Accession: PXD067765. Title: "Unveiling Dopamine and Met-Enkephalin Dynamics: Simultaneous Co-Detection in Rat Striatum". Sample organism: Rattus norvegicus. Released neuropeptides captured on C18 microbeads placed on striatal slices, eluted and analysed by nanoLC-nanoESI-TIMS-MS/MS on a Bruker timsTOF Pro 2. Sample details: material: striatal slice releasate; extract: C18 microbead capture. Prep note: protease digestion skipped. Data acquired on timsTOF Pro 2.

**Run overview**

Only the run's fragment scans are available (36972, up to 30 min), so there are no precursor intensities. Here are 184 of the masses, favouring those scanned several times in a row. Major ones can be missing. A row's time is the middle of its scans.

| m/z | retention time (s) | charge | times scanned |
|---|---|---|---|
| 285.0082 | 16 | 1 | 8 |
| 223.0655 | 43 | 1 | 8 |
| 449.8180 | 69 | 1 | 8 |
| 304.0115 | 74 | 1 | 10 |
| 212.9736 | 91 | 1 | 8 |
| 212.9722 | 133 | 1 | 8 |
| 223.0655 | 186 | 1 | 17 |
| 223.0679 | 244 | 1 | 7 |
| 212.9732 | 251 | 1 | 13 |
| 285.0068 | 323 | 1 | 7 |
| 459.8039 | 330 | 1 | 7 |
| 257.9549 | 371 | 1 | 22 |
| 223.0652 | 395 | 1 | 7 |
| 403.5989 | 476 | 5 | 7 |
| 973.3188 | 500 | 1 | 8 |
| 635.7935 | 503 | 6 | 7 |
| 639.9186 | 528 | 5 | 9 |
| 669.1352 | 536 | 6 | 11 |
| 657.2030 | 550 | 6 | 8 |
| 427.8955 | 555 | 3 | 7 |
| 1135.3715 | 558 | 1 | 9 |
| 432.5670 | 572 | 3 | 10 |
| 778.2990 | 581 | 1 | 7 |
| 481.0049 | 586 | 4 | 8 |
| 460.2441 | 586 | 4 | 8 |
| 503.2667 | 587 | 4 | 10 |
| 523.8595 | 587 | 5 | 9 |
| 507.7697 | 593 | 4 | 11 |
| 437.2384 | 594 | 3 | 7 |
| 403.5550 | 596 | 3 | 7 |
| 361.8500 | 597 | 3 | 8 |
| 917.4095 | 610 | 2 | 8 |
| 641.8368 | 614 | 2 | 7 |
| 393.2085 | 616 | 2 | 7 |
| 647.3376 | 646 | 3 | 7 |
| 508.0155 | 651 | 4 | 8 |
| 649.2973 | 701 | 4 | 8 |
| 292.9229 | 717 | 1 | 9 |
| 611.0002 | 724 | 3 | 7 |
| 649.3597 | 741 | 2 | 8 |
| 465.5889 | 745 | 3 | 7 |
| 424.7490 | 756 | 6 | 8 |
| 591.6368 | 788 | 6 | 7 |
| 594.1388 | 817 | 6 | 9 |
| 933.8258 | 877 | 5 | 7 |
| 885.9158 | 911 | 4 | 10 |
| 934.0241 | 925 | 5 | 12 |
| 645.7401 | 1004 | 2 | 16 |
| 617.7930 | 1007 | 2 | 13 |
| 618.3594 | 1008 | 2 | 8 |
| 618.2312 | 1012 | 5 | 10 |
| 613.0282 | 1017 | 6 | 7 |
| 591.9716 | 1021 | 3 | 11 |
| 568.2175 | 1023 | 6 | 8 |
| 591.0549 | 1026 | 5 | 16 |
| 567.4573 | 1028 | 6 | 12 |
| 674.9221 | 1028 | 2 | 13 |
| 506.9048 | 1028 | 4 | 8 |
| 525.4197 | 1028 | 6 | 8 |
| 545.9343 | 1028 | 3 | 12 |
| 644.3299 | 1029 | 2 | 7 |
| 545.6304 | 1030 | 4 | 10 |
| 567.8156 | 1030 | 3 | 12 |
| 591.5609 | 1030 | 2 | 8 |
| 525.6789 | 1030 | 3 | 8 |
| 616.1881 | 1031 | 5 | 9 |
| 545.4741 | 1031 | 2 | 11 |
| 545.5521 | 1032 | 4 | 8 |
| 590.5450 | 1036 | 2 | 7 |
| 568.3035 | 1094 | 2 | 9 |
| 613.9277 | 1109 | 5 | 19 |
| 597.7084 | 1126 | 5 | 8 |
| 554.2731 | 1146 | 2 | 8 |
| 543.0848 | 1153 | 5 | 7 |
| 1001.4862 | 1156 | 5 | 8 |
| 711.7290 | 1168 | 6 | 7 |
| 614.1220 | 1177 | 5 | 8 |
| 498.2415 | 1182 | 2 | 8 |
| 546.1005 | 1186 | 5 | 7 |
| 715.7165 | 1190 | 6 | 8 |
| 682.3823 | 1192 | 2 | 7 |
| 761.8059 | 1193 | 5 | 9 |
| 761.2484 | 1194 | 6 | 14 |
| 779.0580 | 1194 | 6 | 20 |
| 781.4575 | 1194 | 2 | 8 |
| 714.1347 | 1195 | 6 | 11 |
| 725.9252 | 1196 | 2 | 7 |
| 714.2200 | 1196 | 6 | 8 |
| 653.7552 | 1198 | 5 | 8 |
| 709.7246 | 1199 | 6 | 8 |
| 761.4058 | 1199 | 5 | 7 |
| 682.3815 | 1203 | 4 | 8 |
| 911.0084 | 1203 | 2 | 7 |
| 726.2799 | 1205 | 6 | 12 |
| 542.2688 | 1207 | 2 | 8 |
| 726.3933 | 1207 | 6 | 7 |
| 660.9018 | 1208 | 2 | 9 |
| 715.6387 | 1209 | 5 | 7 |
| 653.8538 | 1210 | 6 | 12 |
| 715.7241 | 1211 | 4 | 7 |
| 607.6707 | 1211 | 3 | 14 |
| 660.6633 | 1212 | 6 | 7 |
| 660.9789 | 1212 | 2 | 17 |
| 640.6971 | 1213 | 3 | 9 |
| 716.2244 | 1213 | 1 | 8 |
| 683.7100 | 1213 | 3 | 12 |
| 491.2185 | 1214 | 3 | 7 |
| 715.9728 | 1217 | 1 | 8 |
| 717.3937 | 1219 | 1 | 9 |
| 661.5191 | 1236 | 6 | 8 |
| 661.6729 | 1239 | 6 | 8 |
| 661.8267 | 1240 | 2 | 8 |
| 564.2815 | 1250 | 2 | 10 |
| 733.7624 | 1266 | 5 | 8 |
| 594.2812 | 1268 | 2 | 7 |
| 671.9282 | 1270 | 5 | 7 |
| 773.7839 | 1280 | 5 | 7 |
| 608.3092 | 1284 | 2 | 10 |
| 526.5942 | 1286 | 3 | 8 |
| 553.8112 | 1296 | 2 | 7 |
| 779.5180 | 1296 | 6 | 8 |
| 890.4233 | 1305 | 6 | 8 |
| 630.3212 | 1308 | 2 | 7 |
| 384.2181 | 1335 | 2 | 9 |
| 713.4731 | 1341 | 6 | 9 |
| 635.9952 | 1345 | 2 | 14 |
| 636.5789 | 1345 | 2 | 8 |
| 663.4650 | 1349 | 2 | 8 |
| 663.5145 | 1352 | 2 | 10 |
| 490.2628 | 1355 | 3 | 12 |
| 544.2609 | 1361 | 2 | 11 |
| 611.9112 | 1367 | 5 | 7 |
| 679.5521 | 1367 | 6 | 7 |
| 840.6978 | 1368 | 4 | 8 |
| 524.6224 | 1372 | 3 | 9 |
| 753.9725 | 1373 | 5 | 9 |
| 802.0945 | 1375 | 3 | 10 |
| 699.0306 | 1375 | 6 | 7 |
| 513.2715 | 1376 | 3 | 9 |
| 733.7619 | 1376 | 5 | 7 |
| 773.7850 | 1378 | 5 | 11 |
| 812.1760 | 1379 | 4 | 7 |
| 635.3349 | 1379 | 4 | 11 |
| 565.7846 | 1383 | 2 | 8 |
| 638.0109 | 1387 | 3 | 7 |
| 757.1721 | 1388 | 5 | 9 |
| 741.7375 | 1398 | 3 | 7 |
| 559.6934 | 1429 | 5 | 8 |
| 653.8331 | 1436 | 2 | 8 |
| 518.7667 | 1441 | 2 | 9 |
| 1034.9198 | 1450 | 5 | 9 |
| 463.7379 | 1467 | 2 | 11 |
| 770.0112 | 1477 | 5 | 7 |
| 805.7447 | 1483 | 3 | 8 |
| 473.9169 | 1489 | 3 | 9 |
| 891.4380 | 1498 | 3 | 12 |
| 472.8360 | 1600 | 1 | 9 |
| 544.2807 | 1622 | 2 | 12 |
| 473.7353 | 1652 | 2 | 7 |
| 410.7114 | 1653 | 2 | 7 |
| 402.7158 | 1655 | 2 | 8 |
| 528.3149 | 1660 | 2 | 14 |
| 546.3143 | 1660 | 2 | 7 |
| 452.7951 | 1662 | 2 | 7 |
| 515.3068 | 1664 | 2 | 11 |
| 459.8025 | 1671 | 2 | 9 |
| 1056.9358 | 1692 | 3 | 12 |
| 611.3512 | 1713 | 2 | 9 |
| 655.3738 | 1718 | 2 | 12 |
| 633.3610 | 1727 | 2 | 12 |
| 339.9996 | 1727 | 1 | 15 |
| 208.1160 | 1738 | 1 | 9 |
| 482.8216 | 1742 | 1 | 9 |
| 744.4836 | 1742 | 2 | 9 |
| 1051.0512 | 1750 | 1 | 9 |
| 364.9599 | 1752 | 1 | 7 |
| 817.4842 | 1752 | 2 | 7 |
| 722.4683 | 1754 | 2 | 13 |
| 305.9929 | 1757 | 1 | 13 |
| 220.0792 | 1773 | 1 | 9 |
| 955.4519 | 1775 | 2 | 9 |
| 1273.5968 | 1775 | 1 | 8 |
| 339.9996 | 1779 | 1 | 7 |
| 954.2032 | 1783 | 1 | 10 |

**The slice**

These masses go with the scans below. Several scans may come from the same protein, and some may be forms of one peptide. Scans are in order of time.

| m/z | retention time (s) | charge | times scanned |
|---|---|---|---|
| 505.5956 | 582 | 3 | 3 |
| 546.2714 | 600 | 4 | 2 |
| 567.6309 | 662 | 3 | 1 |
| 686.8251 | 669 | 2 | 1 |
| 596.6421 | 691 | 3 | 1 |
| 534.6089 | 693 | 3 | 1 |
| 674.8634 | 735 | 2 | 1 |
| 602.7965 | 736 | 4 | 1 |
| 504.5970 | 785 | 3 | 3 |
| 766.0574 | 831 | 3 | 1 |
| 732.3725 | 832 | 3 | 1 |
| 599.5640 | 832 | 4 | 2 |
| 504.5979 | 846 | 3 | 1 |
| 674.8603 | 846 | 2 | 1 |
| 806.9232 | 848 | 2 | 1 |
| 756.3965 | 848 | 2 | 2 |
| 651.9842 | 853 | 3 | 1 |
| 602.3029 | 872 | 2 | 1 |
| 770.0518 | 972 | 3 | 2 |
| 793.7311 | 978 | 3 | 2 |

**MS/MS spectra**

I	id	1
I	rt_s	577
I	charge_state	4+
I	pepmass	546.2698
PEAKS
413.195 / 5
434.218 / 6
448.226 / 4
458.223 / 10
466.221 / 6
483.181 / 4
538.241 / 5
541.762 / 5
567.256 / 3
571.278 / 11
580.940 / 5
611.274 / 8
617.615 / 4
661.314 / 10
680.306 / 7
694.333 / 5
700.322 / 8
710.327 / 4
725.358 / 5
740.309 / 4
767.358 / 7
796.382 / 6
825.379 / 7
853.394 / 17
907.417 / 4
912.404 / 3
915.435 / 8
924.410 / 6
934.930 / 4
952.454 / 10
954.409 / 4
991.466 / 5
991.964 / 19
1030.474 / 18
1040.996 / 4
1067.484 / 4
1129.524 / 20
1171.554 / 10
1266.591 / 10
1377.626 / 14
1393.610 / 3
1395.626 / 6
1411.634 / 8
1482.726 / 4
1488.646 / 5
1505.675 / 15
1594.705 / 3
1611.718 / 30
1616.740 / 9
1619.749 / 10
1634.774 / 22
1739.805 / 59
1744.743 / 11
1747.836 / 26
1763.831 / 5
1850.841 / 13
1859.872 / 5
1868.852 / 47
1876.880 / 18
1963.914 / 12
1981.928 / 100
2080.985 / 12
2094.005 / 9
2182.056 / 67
Peptide: TVLEKSEEHVDSKEHAKES
Estimated confidence: 0.99
Competing matches: -
Source protein: Microtubule-associated protein 2 (Map2, P15146)
Labelled peaks:
y4 434.218
y5 571.278
y6 700.322
y8 915.435
y8++ 458.223
y9 1030.474
y10 1129.524
y11 1266.591
y12 1395.626
y14 1611.718
y15 1739.805
y16 1868.852
y16++ 934.930
y17 1981.928
y17++ 991.466
y17+++ 661.314
y18 2080.985
y18++ 1040.996
y18+++ 694.333
b13 1482.726
y12-H2O 1377.626
y16-H2O 1850.841
y17-H2O 1963.914
p-H2O++++ 541.762
p 2182.056
int. SEEH 483.181

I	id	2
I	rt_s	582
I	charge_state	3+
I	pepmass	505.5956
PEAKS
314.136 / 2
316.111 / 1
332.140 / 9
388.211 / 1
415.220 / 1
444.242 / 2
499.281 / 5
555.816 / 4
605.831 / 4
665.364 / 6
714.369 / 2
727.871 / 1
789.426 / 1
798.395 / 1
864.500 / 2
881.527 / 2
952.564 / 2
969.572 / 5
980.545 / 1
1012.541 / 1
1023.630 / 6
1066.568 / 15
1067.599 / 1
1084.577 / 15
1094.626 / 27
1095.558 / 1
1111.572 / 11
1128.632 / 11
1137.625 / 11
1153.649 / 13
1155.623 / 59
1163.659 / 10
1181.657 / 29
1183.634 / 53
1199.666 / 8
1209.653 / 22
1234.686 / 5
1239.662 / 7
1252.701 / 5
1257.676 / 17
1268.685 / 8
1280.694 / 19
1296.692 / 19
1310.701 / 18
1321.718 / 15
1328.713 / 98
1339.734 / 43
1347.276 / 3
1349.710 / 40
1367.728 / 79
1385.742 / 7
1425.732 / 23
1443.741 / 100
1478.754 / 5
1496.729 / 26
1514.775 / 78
Peptide: ADAEVARRKSVPSE
Estimated confidence: 0.99
Competing matches: -
Source protein: Microtubule-associated protein 2 (Map2, P15146)
Labelled peaks:
y3 332.140
y10 1128.632
y11 1257.676
y12 1328.713
y13 1443.741
b9++ 499.281
b10 1084.577
b11 1183.634
b12 1280.694
b13 1367.728
y3-H2O 314.136
y9-NH3 1012.541
y10-H2O++ 555.816
y11-H2O 1239.662
y12-H2O 1310.701
y13-H2O 1425.732
b10-H2O 1066.568
b13-H2O 1349.710
a12 1252.701
a13 1339.734
p 1514.775
int. DAE 316.111

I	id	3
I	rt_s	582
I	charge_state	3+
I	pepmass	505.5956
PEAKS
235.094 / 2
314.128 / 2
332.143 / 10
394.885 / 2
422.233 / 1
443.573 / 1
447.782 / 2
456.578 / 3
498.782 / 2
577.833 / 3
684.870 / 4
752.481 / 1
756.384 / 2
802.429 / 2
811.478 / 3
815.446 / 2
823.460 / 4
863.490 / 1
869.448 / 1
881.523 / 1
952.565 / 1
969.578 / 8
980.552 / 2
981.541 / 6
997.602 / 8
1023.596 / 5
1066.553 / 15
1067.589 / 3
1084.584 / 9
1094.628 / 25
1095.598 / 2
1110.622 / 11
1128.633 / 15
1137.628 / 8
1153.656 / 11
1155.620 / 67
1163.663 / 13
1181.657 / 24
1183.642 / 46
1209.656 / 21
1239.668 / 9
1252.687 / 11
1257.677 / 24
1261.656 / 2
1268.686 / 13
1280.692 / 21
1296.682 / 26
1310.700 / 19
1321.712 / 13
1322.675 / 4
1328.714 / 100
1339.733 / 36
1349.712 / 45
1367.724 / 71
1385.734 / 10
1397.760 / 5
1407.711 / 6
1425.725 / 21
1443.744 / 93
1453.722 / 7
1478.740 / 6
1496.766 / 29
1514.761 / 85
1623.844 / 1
The same precursor as scan 2 and at about the same time. The peaks in common include scan 2's b11, b12, b13, y3, y10, y11, y12 and y13.
Peptide: ADAEVARRKSVPSE
Estimated confidence: 0.99
Competing matches: -
Source protein: Microtubule-associated protein 2 (Map2, P15146)
Labelled peaks:
y2 235.094
y3 332.143
y7 802.429
y10 1128.633
y11 1257.677
y12 1328.714
y12+++ 443.573
y13 1443.744
b8 869.448
b10 1084.584
b11 1183.642
b12 1280.692
b13 1367.724
y3-H2O 314.128
y10-H2O 1110.622
y11-H2O 1239.668
y12-H2O 1310.700
y13-H2O 1425.725
b10-H2O 1066.553
b13-H2O 1349.712
a12 1252.687
a13 1339.733
p 1514.761

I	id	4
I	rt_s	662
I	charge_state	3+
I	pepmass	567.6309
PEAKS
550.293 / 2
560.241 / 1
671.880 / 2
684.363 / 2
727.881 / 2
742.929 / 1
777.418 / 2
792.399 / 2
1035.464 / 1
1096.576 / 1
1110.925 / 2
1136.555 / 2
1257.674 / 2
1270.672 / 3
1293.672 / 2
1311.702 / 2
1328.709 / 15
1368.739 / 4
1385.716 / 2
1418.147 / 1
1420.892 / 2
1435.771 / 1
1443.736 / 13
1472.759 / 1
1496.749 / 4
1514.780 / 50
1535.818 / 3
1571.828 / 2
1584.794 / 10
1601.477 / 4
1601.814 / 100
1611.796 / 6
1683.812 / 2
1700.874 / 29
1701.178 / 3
Against scan 2, the neutral mass is about 186.11 Da heavier. Recurring here: scan 2's y11, y12 and y13. Shifted by that mass: that scan's b10 to 1270.672 (b12 here).
Peptide: VSADAEVARRKSVPSE
Estimated confidence: 0.90
Competing matches: -
Source protein: Microtubule-associated protein 2 (Map2, P15146)
Labelled peaks:
y11 1257.674
y12 1328.709
y13 1443.736
y14 1514.780
y15 1601.814
b12 1270.672
b15++ 777.418
y12-NH3 1311.702
y14-H2O 1496.749
y15-NH3 1584.794
y15-H2O++ 792.399
b15-H2O 1535.818
p 1700.874

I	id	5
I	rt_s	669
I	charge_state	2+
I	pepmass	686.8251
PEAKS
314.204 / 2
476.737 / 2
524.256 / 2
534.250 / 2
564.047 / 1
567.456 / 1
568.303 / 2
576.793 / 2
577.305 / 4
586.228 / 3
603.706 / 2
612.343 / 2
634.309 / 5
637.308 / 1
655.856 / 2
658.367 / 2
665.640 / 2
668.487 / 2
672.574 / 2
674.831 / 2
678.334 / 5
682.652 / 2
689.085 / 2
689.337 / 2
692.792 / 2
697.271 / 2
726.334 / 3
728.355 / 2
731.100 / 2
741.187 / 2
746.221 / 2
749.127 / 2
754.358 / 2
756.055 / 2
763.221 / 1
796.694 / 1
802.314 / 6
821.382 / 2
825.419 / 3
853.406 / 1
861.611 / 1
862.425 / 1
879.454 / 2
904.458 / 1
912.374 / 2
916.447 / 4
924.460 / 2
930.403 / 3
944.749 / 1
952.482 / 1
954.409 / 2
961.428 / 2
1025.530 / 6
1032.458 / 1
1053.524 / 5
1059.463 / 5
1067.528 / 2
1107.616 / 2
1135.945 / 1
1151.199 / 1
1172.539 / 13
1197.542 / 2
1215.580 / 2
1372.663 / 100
Relative to scan 1, this peptide measures about 809.41 Da lighter. Moved by the same mass: that scan's y14 to 802.314 (y7 here), y15 to 930.403 (y8 here), y17 to 1172.539 (y10 here).
Peptide: TVLEKSEEHVDS
Estimated confidence: 0.99
Competing matches: -
Source protein: Microtubule-associated protein 2 (Map2, P15146)
Labelled peaks:
y5 586.228
y7 802.314
y8 930.403
y9 1059.463
y10 1172.539
b3 314.204
b6 658.367
b8 916.447
b9 1053.524
b10++ 576.793
b11++ 634.309
y6-H2O 697.271
y8-H2O 912.374
a9 1025.530
p-NH3++ 678.334
p 1372.663

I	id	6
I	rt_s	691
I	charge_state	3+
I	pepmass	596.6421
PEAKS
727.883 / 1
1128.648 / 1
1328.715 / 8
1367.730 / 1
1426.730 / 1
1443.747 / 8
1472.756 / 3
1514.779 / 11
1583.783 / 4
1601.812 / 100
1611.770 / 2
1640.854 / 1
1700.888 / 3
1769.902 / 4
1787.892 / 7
Relative to scan 4, this peptide measures about 87.03 Da heavier. Shared peaks include that scan's y12, y13, y14 and y15.
Peptide: SVSADAEVARRKSVPSE
Estimated confidence: 0.90
Competing matches: -
Source protein: Microtubule-associated protein 2 (Map2, P15146)
Labelled peaks:
y10 1128.648
y12 1328.715
y13 1443.747
y14 1514.779
y15 1601.812
y16 1700.888
b16 1640.854
y13-NH3 1426.730
y15-H2O 1583.783
p 1787.892

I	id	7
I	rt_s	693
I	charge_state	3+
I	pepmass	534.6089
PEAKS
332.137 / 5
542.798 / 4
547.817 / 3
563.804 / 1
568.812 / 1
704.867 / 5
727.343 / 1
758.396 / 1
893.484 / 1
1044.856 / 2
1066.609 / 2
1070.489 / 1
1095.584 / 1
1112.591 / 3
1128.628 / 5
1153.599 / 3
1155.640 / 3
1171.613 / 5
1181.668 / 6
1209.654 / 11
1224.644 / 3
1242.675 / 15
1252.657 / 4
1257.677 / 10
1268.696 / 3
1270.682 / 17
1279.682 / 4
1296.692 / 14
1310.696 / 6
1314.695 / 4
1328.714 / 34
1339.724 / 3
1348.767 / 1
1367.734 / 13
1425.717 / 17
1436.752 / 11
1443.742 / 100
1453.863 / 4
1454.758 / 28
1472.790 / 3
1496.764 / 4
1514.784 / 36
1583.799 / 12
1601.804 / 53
Against scan 2, the neutral mass is about 87.04 Da heavier. Recurring here: scan 2's y3, y10, y11, y12 and y13. Shifted by that mass, divided by the ion's charge: scan 2's b9++ to 542.798 (b10++ here), b10 to 1171.613 (b11 here), b11 to 1270.682 (b12 here), b12 to 1367.734 (b13 here), b13 to 1454.758 (b14 here).
Peptide: SADAEVARRKSVPSE
Estimated confidence: 0.99
Competing matches: -
Source protein: Microtubule-associated protein 2 (Map2, P15146)
Labelled peaks:
y3 332.137
y10 1128.628
y11 1257.677
y12 1328.714
y13 1443.742
y14 1514.784
b10++ 542.798
b11 1171.613
b12 1270.682
b13 1367.734
b14 1454.758
y12-H2O 1310.696
y13-H2O 1425.717
y14-H2O 1496.764
b11-H2O 1153.599
b12-H2O 1252.657
b14-H2O 1436.752
a12 1242.675
a13 1339.724
p 1601.804

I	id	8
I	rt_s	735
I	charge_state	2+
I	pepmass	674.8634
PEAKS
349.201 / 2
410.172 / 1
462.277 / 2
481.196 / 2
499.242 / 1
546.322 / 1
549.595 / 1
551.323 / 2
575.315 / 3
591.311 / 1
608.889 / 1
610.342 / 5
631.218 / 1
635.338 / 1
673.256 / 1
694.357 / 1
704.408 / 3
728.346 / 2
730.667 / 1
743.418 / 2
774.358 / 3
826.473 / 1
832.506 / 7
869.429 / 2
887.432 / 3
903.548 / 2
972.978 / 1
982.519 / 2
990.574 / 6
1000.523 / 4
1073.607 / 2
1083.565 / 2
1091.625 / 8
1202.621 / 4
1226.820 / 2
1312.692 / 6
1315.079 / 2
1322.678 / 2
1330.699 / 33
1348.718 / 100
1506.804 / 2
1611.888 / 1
Peptide: EQTSAKELITTK
Estimated confidence: 0.99
Competing matches: -
Source protein: Microtubule-associated protein 2 (Map2, P15146)
Labelled peaks:
y3 349.201
y4 462.277
y6 704.408
y7 832.506
y8 903.548
y9 990.574
y10 1091.625
y10++ 546.322
y11++ 610.342
b7 774.358
b8 887.432
b9 1000.523
b11 1202.621
y10-H2O 1073.607
b8-H2O 869.429
b9-H2O 982.519
b10-H2O 1083.565
p 1348.718

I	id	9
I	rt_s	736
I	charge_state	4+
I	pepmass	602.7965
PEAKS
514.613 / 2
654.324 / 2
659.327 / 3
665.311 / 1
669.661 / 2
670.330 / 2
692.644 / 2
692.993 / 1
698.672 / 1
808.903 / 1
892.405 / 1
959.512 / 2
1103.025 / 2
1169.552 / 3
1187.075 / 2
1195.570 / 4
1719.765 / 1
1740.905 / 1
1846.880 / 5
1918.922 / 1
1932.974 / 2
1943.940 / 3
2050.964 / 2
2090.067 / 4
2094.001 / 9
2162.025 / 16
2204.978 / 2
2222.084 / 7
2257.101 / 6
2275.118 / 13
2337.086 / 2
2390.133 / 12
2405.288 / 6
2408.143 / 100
Peptide: ADKSGLSREFDQDRKANDKLD
Estimated confidence: 0.90
Competing matches: -
Source protein: Microtubule-associated protein 2 (Map2, P15146)
Labelled peaks:
y8 959.512
y17+++ 669.661
y18 2094.001
y18+++ 698.672
y19 2222.084
y20 2337.086
b7 659.327
b17 1918.922
b19 2162.025
b20 2275.118
y19-NH3++ 1103.025
b20-H2O 2257.101
p 2408.143

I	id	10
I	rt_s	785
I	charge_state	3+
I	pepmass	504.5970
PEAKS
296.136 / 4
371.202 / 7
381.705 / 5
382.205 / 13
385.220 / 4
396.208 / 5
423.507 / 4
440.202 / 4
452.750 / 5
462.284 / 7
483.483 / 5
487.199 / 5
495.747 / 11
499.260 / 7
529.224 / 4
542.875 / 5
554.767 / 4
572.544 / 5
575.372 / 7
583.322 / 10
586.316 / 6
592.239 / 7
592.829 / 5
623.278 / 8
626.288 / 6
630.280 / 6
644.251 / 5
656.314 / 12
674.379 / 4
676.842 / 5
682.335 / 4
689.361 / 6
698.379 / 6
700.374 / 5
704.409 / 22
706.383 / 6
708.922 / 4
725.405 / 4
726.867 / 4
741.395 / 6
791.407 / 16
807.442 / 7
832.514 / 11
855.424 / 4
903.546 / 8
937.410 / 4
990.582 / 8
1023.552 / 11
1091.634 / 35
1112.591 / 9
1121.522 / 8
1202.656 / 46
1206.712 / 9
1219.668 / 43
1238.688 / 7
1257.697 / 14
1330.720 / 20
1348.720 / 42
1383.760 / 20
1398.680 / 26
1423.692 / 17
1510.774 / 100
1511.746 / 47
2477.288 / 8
Relative to scan 8, the neutral mass is about 163.06 Da heavier. The peaks in common include that scan's y4, y6, y7, y8, y9 and y10. Shifted by that mass: that scan's b7 to 937.410 (b8 here).
Peptide: YEQTSAKELITTK
Estimated confidence: 0.99
Competing matches: -
Source protein: Microtubule-associated protein 2 (Map2, P15146)
Labelled peaks:
y4 462.284
y5 575.372
y6 704.409
y7 832.514
y8 903.546
y9 990.582
y10 1091.634
y11 1219.668
y12 1348.720
b8 937.410
y11-NH3 1202.656
y12-H2O 1330.720
b5-NH3 592.239

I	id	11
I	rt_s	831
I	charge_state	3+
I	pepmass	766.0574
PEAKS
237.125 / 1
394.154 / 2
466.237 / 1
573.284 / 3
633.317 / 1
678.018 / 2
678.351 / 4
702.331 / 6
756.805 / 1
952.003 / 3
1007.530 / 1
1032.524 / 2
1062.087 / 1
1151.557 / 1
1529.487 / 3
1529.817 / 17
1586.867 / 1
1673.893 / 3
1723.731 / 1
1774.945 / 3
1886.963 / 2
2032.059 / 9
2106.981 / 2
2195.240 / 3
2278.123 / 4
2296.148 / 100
Peptide: TYEQTSAKELITTKETAPER
Estimated confidence: 0.99
Competing matches: -
Source protein: Microtubule-associated protein 2 (Map2, P15146)
Labelled peaks:
y5 573.284
y6 702.331
y8++ 466.237
y9 1032.524
y14 1586.867
y15 1673.893
y16 1774.945
y17++ 952.003
y18 2032.059
y18+++ 678.018
b3 394.154
b10 1151.557
y18-H2O++ 1007.530
a2 237.125
p 2296.148

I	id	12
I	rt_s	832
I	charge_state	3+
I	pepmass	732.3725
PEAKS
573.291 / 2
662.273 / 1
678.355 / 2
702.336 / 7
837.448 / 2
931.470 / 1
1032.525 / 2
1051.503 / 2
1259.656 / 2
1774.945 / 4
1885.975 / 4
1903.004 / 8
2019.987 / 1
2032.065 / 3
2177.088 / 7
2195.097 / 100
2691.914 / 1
Compared with scan 11, this peptide measures about 101.05 Da lighter. Recurring here: that scan's y5, y6, y9, y16 and y18.
Peptide: YEQTSAKELITTKETAPER
Estimated confidence: 0.90
Competing matches: -
Source protein: Microtubule-associated protein 2 (Map2, P15146)
Labelled peaks:
y5 573.291
y6 702.336
y8 931.470
y9 1032.525
y15++ 837.448
y16 1774.945
y17 1903.004
y18 2032.065
y17-NH3 1885.975
b6-H2O 662.273
p 2195.097

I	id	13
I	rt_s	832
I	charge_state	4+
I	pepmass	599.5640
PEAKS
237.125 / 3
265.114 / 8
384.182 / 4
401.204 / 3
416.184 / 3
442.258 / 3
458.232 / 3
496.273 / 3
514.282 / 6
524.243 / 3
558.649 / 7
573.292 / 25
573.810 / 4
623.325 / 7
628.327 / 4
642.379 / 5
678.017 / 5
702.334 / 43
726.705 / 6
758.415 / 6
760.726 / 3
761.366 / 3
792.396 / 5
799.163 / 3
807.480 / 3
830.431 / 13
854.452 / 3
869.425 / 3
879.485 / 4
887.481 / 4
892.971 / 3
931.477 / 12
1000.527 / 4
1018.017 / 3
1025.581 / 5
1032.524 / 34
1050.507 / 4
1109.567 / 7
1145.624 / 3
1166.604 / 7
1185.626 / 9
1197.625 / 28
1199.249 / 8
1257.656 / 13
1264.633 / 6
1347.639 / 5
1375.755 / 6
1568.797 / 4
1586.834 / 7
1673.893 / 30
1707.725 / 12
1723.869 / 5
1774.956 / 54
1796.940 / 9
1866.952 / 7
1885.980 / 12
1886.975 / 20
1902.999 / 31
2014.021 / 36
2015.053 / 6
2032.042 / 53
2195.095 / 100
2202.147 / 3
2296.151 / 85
Relative to scan 11, the neutral mass is about 99.08 Da heavier. The peaks in common include scan 11's y5, y6, y9, y15, y16, y18 and y18+++.
Peptide: VTYEQTSAKELITTKETAPER
Estimated confidence: 0.99
Competing matches: -
Source protein: Microtubule-associated protein 2 (Map2, P15146)
Labelled peaks:
y5 573.292
y6 702.334
y7 830.431
y8 931.477
y9 1032.524
y13++ 758.415
y15 1673.893
y16 1774.956
y17 1902.999
y18 2032.042
y18+++ 678.017
y19 2195.095
y20 2296.151
y3-NH3 384.182
y17-NH3 1885.980
y18-H2O 2014.021
int. TY-CO 237.125
int. TY 265.114
int. AKEL 442.258
y17-NH3 13C 1886.975
y18-H2O 13C 2015.053

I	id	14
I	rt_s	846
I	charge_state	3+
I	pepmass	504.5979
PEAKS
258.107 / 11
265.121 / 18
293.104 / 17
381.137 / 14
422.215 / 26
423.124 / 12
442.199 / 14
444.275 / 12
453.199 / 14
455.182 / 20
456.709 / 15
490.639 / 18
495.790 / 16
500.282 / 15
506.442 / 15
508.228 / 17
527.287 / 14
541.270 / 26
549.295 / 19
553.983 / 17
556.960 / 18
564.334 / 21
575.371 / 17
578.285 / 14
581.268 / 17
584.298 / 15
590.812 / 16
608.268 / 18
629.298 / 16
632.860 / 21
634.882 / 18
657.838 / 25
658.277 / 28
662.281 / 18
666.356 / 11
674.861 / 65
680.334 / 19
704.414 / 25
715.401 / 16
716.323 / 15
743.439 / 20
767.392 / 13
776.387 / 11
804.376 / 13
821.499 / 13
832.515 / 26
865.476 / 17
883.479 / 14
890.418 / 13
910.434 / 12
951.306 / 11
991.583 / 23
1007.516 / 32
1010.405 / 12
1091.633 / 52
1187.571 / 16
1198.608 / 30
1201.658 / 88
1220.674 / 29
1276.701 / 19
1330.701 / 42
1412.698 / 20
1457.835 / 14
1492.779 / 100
Same precursor as scan 10. The peaks in common include that scan's y5, y6, y7 and y10.
Peptide: YEQTSAKELITTK
Estimated confidence: 0.99
Competing matches: -
Source protein: Microtubule-associated protein 2 (Map2, P15146)
Labelled peaks:
y5 575.371
y6 704.414
y7 832.515
y9++ 495.790
y10 1091.633
y12++ 674.861
b2 293.104
y4-H2O 444.275
y11-H2O 1201.658
y12-H2O 1330.701
y12-NH3++ 666.356
b6-H2O 662.281
a2 265.121

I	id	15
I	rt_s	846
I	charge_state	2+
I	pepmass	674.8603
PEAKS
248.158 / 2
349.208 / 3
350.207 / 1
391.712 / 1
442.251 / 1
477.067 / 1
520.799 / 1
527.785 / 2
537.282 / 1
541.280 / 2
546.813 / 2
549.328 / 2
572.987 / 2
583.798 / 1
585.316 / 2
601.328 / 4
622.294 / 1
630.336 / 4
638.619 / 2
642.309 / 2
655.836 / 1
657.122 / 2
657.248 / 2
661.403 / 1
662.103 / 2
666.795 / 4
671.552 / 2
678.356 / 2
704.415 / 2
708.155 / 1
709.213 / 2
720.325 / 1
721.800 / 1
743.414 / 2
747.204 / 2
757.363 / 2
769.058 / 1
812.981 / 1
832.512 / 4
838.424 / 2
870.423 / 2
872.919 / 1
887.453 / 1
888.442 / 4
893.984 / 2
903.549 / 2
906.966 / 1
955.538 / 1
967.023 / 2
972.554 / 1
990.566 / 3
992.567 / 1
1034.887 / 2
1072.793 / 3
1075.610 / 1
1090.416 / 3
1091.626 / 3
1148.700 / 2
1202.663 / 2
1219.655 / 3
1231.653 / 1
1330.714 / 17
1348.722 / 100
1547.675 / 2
The same precursor as scan 8, but 2 min later. Shared peaks include scan 8's y3, y6, y7, y8, y9 and y10.
Peptide: EQTSAKELITTK
Estimated confidence: 0.90
Competing matches: -
Source protein: Microtubule-associated protein 2 (Map2, P15146)
Labelled peaks:
y2 248.158
y3 349.208
y6 704.415
y7 832.512
y8 903.549
y9 990.566
y10 1091.626
y11 1219.655
b8 887.453
y9-H2O 972.554
y11-H2O++ 601.328
b8-NH3 870.423
p 1348.722
y3 13C 350.207

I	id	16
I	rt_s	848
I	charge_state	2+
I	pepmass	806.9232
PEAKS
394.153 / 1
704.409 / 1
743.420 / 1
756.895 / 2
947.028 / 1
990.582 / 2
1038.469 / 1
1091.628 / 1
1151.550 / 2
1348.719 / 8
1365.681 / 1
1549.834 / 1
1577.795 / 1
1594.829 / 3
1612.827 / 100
Against scan 10, this peptide measures about 101.06 Da heavier. The peaks in common include scan 10's y6, y9, y10 and y12. Shifted by that mass: that scan's b8 to 1038.469 (b9 here).
Peptide: TYEQTSAKELITTK
Estimated confidence: 0.90
Competing matches: -
Source protein: Microtubule-associated protein 2 (Map2, P15146)
Labelled peaks:
y6 704.409
y9 990.582
y10 1091.628
y12 1348.719
b3 394.153
b9 1038.469
b10 1151.550
b12 1365.681
p 1612.827

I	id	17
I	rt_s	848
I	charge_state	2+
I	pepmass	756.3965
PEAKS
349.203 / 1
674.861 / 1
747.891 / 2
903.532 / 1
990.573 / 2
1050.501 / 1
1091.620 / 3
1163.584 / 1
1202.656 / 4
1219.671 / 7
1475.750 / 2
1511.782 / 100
The same neutral mass as scan 10, in a different charge state. Recurring here: that scan's y8, y9, y10 and y11.
Peptide: YEQTSAKELITTK
Estimated confidence: 0.99
Competing matches: -
Source protein: Microtubule-associated protein 2 (Map2, P15146)
Labelled peaks:
y3 349.203
y8 903.532
y9 990.573
y10 1091.620
y11 1219.671
y12++ 674.861
b9 1050.501
b10 1163.584
y11-NH3 1202.656
p-NH3++ 747.891
p 1511.782

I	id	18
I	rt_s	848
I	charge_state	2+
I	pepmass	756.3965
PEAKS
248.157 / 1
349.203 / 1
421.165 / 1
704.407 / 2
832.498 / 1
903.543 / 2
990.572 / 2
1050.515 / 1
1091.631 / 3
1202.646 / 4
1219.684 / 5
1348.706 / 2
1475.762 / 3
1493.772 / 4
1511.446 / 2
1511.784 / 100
The same precursor as scan 17 and at about the same time. Recurring here: scan 17's b9, y3, y8, y9, y10 and y11.
Peptide: YEQTSAKELITTK
Estimated confidence: 0.99
Competing matches: -
Source protein: Microtubule-associated protein 2 (Map2, P15146)
Labelled peaks:
y2 248.157
y3 349.203
y6 704.407
y7 832.498
y8 903.543
y9 990.572
y10 1091.631
y11 1219.684
y12 1348.706
b3 421.165
b9 1050.515
y11-NH3 1202.646
p 1511.784

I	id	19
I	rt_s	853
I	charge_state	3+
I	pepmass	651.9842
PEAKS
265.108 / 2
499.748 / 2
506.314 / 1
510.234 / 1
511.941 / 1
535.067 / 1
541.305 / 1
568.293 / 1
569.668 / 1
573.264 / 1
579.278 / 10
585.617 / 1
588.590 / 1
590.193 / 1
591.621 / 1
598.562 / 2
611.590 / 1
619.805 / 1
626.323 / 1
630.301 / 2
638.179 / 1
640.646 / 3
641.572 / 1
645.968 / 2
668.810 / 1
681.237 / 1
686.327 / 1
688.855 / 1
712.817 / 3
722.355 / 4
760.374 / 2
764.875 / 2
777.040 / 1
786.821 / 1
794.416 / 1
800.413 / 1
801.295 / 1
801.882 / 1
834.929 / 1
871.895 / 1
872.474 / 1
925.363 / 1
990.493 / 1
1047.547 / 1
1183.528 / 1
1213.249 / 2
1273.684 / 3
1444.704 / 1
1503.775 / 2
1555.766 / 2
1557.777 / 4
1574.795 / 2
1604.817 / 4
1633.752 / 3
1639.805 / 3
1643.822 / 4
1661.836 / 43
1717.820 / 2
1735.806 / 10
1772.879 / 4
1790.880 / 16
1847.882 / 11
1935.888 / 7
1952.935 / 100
Peptide: YEGTDDKVRRDLATDLS
Estimated confidence: 0.90
Competing matches: -
Source protein: Microtubule-associated protein 2 (Map2, P15146)
Labelled peaks:
y13 1503.775
y14 1604.817
y15 1661.836
y16 1790.880
b6 681.237
b13++ 760.374
b15 1735.806
y15-H2O 1643.822
y16-H2O 1772.879
b14-H2O++ 801.882
b15-H2O 1717.820

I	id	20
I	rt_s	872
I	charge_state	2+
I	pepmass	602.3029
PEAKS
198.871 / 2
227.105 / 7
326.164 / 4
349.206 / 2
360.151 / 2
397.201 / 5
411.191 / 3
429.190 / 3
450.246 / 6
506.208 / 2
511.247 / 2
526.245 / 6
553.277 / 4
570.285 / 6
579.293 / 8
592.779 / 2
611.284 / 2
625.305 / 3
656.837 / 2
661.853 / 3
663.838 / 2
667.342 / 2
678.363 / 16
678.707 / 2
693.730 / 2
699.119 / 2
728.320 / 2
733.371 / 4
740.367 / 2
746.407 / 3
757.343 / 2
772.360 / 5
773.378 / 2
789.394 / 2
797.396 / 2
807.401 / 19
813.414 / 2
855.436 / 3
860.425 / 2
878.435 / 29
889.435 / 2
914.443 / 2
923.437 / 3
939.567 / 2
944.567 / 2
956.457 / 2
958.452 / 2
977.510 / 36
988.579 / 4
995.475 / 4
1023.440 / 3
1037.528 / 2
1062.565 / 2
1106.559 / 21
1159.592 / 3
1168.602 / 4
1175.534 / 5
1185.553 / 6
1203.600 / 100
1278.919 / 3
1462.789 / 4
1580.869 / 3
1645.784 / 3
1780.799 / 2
Peptide: PEVAEVETTTK
Estimated confidence: 0.99
Competing matches: -
Source protein: Microtubule-associated protein 2 (Map2, P15146)
Labelled peaks:
y3 349.206
y4 450.246
y5 579.293
y6 678.363
y7 807.401
y8 878.435
y9 977.510
y10 1106.559
b2 227.105
b3 326.164
b4 397.201
b5 526.245
b6 625.305
b8 855.436
b9 956.457
y7-H2O 789.394
y8-H2O 860.425
p 1203.600
int. EVAE 429.190

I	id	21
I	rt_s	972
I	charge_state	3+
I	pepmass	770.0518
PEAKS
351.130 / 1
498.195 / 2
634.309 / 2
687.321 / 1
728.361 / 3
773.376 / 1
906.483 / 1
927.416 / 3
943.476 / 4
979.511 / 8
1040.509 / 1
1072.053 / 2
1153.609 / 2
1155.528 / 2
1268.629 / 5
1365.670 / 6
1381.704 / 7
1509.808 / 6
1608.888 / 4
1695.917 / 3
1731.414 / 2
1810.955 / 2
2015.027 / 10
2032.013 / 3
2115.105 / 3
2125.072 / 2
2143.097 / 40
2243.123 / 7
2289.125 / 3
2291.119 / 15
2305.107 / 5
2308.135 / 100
Peptide: VAAKKDDQSPLDIKVSDFGQM(ox)
Estimated confidence: 0.99
Competing matches: -
Source protein: Microtubule-associated protein 2 (Map2, P15146)
Labelled peaks:
y3 351.130
y4 498.195
y8 927.416
y10 1155.528
y12 1365.670
b9 943.476
b10 1040.509
b11 1153.609
b12 1268.629
b13 1381.704
b14 1509.808
b15 1608.888
b16 1695.917
b17 1810.955
b18++ 979.511
b19 2015.027
b20 2143.097
b20++ 1072.053
b20-H2O 2125.072
a20 2115.105
p 2308.135

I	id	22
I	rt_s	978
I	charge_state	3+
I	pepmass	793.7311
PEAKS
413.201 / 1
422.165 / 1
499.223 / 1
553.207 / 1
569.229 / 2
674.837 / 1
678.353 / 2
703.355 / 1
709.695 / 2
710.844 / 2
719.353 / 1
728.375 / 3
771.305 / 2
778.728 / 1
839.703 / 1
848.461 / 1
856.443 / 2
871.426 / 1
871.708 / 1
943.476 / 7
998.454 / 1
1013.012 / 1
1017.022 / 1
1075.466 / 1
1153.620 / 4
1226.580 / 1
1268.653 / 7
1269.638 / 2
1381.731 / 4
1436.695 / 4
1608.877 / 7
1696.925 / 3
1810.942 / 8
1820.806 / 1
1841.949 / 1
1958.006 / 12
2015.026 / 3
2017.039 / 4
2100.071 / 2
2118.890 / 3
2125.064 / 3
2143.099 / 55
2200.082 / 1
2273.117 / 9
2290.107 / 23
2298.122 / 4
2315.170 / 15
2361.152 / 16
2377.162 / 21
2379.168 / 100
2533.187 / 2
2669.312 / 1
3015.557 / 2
Against scan 21, this peptide measures about 71.04 Da heavier. The peaks in common include scan 21's b9, b11, b12, b13, b15, b17, b19 and b20. Shifted by that mass: that scan's y3 to 422.165 (y4 here), y4 to 569.229 (y5 here), y8 to 998.454 (y9 here), y10 to 1226.580 (y11 here), y12 to 1436.695 (y13 here).
Peptide: VAAKKDDQSPLDIKVSDFGQM(ox)A
Estimated confidence: 0.99
Competing matches: -
Source protein: Microtubule-associated protein 2 (Map2, P15146)
Labelled peaks:
y4 422.165
y5 569.229
y7 771.305
y9 998.454
y11 1226.580
y13 1436.695
b7 728.375
b8 856.443
b9 943.476
b11 1153.620
b12 1268.653
b13 1381.731
b15 1608.877
b16++ 848.461
b17 1810.942
b18 1958.006
b19 2015.026
b20 2143.099
b21 2290.107
b20-H2O 2125.064
b21-NH3 2273.117
p 2379.168
int. SPLD 413.201
b12 13C 1269.638

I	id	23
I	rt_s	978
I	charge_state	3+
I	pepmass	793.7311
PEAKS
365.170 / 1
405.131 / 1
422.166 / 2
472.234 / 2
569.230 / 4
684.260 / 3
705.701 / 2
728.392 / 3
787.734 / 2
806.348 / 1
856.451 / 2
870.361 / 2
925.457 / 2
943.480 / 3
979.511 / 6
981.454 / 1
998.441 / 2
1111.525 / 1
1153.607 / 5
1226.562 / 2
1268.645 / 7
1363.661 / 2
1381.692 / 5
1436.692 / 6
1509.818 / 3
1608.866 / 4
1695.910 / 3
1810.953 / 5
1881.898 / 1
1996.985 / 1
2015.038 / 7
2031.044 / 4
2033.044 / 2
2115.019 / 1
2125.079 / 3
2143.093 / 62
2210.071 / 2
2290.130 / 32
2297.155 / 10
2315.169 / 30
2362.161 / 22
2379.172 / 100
The same precursor as scan 22 and at about the same time. Recurring here: scan 22's b19, b20, b21, y4, y5, y9, y11 and y13.
Peptide: VAAKKDDQSPLDIKVSDFGQM(ox)A
Estimated confidence: 0.99
Competing matches: -
Source protein: Microtubule-associated protein 2 (Map2, P15146)
Labelled peaks:
y4 422.166
y5 569.230
y6 684.260
y8 870.361
y9 998.441
y10 1111.525
y11 1226.562
y13 1436.692
b7 728.392
b8 856.451
b9 943.480
b9++ 472.234
b11 1153.607
b12 1268.645
b13 1381.692
b14 1509.818
b15 1608.866
b16 1695.910
b17 1810.953
b18++ 979.511
b19 2015.038
b20 2143.093
b21 2290.130
y4-NH3 405.131
y9-NH3 981.454
b9-H2O 925.457
b19-H2O 1996.985
b20-H2O 2125.079
p-H2O+++ 787.734
p 2379.172

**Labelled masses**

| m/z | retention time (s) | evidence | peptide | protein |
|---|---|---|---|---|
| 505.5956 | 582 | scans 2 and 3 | ADAEVARRKSVPSE | Map2 |
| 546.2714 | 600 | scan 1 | TVLEKSEEHVDSKEHAKES | Map2 |
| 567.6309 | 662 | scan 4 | VSADAEVARRKSVPSE | Map2 |
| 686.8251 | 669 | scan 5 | TVLEKSEEHVDS | Map2 |
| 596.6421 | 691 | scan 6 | SVSADAEVARRKSVPSE | Map2 |
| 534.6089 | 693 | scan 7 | SADAEVARRKSVPSE | Map2 |
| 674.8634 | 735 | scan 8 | EQTSAKELITTK | Map2 |
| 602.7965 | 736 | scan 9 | ADKSGLSREFDQDRKANDKLD | Map2 |
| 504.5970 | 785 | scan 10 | YEQTSAKELITTK | Map2 |
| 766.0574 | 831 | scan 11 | TYEQTSAKELITTKETAPER | Map2 |
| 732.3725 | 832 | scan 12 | YEQTSAKELITTKETAPER | Map2 |
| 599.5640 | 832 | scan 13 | VTYEQTSAKELITTKETAPER | Map2 |
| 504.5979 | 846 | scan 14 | YEQTSAKELITTK | Map2 |
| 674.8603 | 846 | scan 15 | EQTSAKELITTK | Map2 |
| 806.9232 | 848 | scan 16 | TYEQTSAKELITTK | Map2 |
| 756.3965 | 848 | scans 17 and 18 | YEQTSAKELITTK | Map2 |
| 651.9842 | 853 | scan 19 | YEGTDDKVRRDLATDLS | Map2 |
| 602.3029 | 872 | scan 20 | PEVAEVETTTK | Map2 |
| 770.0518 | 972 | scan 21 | VAAKKDDQSPLDIKVSDFGQM(ox) | Map2 |
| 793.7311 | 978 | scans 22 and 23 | VAAKKDDQSPLDIKVSDFGQM(ox)A | Map2 |

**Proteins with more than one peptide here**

- Scans 1, 2, 3, 4, 5, 6, 7, 8, 9, 10, 11, 12, 13, 14, 15, 16, 17, 18, 19, 20, 21, 22 and 23: 17 peptides of Microtubule-associated protein 2 (Map2, P15146). These scans cover residues 825-841, 900-916, 944-983, 997-1017, 1026-1036 and 1043-1064 of its 1861 residues.